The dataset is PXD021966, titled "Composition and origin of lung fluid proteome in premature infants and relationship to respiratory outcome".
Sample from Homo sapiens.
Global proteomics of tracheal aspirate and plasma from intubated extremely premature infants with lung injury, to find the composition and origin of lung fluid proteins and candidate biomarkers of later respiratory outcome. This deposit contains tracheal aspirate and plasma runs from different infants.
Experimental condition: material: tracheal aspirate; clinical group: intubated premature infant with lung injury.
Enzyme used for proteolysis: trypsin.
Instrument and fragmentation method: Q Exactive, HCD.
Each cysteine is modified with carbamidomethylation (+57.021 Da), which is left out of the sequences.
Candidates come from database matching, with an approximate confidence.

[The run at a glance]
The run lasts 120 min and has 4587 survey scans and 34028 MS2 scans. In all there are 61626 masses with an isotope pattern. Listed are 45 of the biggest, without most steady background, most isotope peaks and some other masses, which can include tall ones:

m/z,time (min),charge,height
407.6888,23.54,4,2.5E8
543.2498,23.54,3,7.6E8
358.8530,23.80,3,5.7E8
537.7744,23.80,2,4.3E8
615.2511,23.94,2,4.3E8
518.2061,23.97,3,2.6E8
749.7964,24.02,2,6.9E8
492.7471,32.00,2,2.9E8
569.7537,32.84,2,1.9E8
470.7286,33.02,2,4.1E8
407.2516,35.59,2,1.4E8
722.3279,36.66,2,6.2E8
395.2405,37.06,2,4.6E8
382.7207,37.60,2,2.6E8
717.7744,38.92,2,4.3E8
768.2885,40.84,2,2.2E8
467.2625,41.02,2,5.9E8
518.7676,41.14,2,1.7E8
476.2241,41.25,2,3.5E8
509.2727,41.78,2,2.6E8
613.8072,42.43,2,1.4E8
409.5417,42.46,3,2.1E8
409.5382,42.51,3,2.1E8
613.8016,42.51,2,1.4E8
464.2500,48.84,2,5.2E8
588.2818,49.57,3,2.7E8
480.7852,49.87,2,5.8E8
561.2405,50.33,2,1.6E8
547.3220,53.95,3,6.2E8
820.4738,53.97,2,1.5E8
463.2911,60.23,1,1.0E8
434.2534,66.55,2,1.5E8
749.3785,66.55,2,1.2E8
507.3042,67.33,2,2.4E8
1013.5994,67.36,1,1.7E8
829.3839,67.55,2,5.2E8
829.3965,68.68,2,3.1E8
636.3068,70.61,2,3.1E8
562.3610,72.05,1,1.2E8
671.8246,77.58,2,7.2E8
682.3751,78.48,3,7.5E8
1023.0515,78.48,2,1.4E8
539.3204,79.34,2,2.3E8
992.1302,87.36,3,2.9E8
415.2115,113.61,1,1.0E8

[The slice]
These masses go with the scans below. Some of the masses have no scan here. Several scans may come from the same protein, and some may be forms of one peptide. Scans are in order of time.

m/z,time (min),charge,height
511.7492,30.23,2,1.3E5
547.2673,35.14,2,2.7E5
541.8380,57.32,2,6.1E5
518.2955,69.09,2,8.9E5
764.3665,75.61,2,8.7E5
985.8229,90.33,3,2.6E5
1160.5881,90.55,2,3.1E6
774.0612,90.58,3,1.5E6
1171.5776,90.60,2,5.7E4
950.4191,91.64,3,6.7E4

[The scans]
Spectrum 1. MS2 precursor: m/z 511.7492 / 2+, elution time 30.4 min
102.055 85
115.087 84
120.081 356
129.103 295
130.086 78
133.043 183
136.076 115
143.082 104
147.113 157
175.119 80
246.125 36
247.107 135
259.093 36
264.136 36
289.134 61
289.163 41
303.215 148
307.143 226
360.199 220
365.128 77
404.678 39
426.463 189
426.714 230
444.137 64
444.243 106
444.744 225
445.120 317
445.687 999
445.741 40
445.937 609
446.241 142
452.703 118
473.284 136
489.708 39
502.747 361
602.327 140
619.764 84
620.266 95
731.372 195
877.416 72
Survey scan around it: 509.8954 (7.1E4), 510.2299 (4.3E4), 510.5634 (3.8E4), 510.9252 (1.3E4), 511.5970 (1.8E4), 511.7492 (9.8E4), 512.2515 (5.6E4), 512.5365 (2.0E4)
Fragment matches: imm(E) = 102.06 | imm(Y) = 136.08 | y(1) = 175.12 | a(2) = 264.14 | y(2) = 289.16 | y(3) = 360.20 | y(4) = 473.28 | precursor-18^2 = 502.75 | y(5) = 602.33 | y(6) = 731.37 | y(7)-17 = 877.42
Best hit: QYEEIANR
How sure: 0.99
From: Keratin, type II cytoskeletal 5 (KRT5, P13647) (or a close relative), a common contaminant

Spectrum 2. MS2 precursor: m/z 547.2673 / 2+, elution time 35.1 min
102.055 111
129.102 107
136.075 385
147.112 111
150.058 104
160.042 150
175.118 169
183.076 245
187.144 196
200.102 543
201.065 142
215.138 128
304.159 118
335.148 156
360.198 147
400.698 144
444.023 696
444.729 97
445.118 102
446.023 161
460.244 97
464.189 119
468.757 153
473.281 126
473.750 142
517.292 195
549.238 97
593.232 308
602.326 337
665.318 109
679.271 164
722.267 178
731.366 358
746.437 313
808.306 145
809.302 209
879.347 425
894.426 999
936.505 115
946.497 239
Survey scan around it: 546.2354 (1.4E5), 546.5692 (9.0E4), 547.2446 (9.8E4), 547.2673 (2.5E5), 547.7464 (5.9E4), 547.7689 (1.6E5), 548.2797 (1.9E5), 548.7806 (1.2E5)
Against scan 1, this peptide measures about 71.04 Da heavier. The peaks in common include that scan's y(1), y(3), y(4), y(5) and y(6).
Fragment matches: imm(E) = 102.06 | imm(Y) = 136.08 | y(1) = 175.12 | b(2)-17 = 183.08 | b(2) = 200.10 | y(3) = 360.20 | y(4) = 473.28 | y(5) = 602.33 | y(6) = 731.37 | y(7) = 894.43
Best hit: AQYEEIANR
How sure: 0.99
From: Keratin, type II cytoskeletal 5 (KRT5, P13647) (or a close relative), a common contaminant

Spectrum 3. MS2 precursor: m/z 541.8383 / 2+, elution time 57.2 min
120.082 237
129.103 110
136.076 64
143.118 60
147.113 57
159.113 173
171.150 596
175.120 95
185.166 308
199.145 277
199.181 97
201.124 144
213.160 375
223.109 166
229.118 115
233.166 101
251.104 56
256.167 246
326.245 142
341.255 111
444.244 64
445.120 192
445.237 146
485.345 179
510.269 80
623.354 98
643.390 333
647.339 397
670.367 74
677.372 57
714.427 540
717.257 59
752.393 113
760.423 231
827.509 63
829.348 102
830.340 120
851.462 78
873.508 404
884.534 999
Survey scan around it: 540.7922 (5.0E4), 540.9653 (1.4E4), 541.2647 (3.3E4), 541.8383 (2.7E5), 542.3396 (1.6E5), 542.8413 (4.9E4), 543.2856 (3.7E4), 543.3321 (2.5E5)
Fragment matches: a(2) = 171.15 | y(1) = 175.12 | b(2) = 199.15 | b(3) = 256.17 | y(6) = 643.39 | y(7) = 714.43 | y(8) = 827.51 | y(9) = 884.53
Best hit: VVGLAGNAILR
How sure: 0.99
From: Neutrophil gelatinase-associated lipocalin (LCN2, P80188)

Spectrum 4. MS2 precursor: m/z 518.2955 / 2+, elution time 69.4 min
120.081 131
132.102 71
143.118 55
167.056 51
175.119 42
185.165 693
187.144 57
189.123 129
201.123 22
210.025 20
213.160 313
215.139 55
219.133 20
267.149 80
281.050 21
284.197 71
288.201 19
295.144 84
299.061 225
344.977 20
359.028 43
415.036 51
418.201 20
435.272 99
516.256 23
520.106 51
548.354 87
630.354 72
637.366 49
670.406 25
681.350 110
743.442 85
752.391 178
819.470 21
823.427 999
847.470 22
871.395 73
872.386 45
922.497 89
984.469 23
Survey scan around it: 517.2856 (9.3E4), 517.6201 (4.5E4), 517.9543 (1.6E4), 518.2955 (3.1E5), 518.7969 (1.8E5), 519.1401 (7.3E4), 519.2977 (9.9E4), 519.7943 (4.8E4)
Fragment matches: y(1) = 132.10 | a(2) = 185.17 | y(2)-18 = 201.12 | b(2) = 213.16 | y(2) = 219.13 | b(3) = 284.20 | y(6) = 752.39 | y(7) = 823.43
Best hit: VLANQYKSI
How sure: 0.95
From: Adenylosuccinate synthetase isozyme 2 (ADSS2, P30520)

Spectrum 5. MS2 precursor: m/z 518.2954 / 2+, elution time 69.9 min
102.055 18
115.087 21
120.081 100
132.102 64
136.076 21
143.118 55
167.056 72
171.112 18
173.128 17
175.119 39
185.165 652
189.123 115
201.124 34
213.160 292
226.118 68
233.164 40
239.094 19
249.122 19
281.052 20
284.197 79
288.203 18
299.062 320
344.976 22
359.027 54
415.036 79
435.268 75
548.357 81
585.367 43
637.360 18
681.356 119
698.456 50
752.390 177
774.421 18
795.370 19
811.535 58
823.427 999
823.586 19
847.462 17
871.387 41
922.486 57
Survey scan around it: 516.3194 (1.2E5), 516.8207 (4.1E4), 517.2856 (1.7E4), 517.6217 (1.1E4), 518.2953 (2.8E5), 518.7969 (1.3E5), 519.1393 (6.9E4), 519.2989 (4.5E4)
Fragment matches: y(1) = 132.10 | imm(Y) = 136.08 | a(2) = 185.17 | y(2)-18 = 201.12 | b(2) = 213.16 | b(3) = 284.20 | y(6) = 752.39 | y(7) = 823.43
Best hit: VLANQYKSI
How sure: 0.30
From: Adenylosuccinate synthetase isozyme 2 (ADSS2, P30520), if the peptide is right

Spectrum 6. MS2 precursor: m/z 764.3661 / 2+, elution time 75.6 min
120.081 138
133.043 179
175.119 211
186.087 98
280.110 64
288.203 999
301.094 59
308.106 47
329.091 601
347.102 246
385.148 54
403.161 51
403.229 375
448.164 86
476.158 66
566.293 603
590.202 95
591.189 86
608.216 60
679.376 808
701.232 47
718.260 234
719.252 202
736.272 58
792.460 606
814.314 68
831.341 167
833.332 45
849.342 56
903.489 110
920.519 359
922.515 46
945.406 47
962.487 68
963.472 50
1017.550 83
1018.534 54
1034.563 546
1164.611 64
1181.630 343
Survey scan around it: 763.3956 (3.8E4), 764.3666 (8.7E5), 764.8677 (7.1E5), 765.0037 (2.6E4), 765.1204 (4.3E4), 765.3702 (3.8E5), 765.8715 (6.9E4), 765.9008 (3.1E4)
Fragment matches: imm(F) = 120.08 | imm(C(cam)) = 133.04 | y(1) = 175.12 | int(CF-28) = 280.11 | y(2) = 288.20 | int(CF) = 308.11 | b(3)-18 = 329.09 | b(3) = 347.10 | y(3) = 403.23 | b(4)-18 = 476.16 | y(4) = 566.29 | b(5)-18 = 590.20 | b(5)-17 = 591.19 | b(5) = 608.22 | y(5) = 679.38 | b(6)-18 = 718.26 | b(6) = 736.27 | y(6) = 792.46 | b(7)-18 = 831.34 | y(7)-17 = 903.49 | y(7) = 920.52 | b(8)-17 = 945.41 | y(8) = 1034.56 | y(9)-17 = 1164.61 | y(9) = 1181.63
Best hit: EGCFNQLLYDIR
How sure: 0.99
From: Tetraspanin-1 (TSPAN1, O60635)

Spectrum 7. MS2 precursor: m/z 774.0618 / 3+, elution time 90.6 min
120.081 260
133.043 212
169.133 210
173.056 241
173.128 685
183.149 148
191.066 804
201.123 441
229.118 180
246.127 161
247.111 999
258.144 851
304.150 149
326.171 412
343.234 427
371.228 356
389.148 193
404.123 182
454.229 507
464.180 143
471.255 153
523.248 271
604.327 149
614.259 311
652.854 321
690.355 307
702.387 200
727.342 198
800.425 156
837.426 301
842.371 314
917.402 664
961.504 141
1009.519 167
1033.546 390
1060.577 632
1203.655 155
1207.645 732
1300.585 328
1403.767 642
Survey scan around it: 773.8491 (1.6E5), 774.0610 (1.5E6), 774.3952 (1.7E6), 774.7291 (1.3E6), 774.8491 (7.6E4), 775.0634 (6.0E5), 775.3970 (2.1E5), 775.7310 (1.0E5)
Fragment matches: imm(F) = 120.08 | imm(C(cam)) = 133.04 | y(2)-18 = 173.06 | a(2) = 173.13 | y(2) = 191.07 | b(2) = 201.12 | int(ID) = 229.12 | b(3) = 258.14 | y(3) = 304.15 | int(PID) = 326.17 | a(4) = 343.23 | b(4) = 371.23 | int(CID) = 389.15 | int(DQC) = 404.12 | int(LPEN) = 454.23 | y(4) = 464.18 | b(11)^2 = 604.33 | int(PIDQC) = 614.26 | b(12)^2 = 652.85 | int(PENHIV) = 690.36 | b(13)^2 = 702.39 | int(PIDQCI) = 727.34 | y(8) = 917.40 | b(9) = 961.50 | b(10) = 1060.58 | b(11) = 1207.65 | b(13) = 1403.77
Best hit: SLGLPENHIVFPVPIDQCIDG
How sure: 0.99
From: Neutrophil gelatinase-associated lipocalin (LCN2, P80188)

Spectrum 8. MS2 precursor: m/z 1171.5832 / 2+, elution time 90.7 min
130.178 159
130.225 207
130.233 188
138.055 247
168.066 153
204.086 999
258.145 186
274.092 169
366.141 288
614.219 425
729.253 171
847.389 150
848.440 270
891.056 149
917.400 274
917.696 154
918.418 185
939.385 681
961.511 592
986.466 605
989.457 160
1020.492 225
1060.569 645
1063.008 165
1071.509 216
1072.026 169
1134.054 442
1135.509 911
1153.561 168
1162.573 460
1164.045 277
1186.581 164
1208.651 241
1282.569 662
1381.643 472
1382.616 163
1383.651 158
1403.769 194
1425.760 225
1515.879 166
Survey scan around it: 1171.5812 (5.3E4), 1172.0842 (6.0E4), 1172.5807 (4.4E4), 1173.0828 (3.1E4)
Compared with scan 7, the neutral mass is about 21.99 Da heavier. Recurring here: scan 7's b(3), b(9), b(10) and b(13). Shifted by that mass: scan 7's y(8) to 939.39.
Fragment matches: b(3) = 258.15 | y(5) = 614.22 | y(6) = 729.25 | b(8) = 848.44 | y(8) = 939.39 | b(9) = 961.51 | y(17)^2 = 986.47 | b(10) = 1060.57 | y(19)-17^2 = 1063.01 | y(19)^2 = 1071.51 | b(20)^2 = 1134.05 | y(10) = 1135.51 | precursor-18^2 = 1162.57 | y(11) = 1282.57 | y(12) = 1381.64 | b(13) = 1403.77
Best hit: SLGLPENHIVFPVPIDQCIDG + a sodium ion in place of a proton (+21.982 Da) (site open)
How sure: 0.90
From: Neutrophil gelatinase-associated lipocalin (LCN2, P80188)

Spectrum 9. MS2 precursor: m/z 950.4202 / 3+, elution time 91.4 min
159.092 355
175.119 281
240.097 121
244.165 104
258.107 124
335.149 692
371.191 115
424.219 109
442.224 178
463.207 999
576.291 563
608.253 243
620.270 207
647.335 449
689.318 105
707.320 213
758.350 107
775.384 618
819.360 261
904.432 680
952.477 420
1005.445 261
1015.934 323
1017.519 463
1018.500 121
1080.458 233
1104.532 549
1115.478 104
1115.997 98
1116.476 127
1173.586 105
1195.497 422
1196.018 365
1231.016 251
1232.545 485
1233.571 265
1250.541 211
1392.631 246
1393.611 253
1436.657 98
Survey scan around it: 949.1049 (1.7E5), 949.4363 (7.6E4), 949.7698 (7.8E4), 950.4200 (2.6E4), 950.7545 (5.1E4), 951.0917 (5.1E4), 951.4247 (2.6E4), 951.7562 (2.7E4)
Fragment matches: y(1) = 175.12 | b(18)^2 = 1015.93 | y(8) = 1104.53 | y(17)^2 = 1115.48 | y(10) = 1392.63
Best hit: GGDVASMYTPNAQYCQMRCTFHPR picked at isotope +2
How sure: 0.25
From: Plasma kallikrein (KLKB1, P03952), if the peptide is right

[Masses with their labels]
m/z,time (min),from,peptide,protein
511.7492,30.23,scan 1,QYEEIANR,"KRT5 (or a close relative), a contaminant"
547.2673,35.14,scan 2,AQYEEIANR,"KRT5 (or a close relative), a contaminant"
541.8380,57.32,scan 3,VVGLAGNAILR,LCN2
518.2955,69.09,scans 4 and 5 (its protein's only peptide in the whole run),VLANQYKSI,ADSS2 (rests on one peptide)
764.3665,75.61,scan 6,EGCFNQLLYDIR,TSPAN1
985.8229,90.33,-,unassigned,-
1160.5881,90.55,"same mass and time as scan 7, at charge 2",SLGLPENHIVFPVPIDQCIDG,LCN2
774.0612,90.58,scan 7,SLGLPENHIVFPVPIDQCIDG,LCN2
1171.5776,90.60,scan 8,SLGLPENHIVFPVPIDQCIDG with a sodium ion in place of a proton (+21.982 Da); the site is not settled,LCN2
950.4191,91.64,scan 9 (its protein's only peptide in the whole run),GGDVASMYTPNAQYCQMRCTFHPR picked at isotope +2 (only a guess),"KLKB1, if the peptide is right (rests on one peptide)"

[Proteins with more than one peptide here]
- Scans 1 and 2: 2 peptides of Keratin, type II cytoskeletal 5 (KRT5, P13647), a common contaminant. These scans cover residues 344-352 of its 590 residues.
- Scans 3, 7 and 8: 2 peptides of Neutrophil gelatinase-associated lipocalin (LCN2, P80188). These scans cover residues 53-63 and 178-198 of its 198 residues.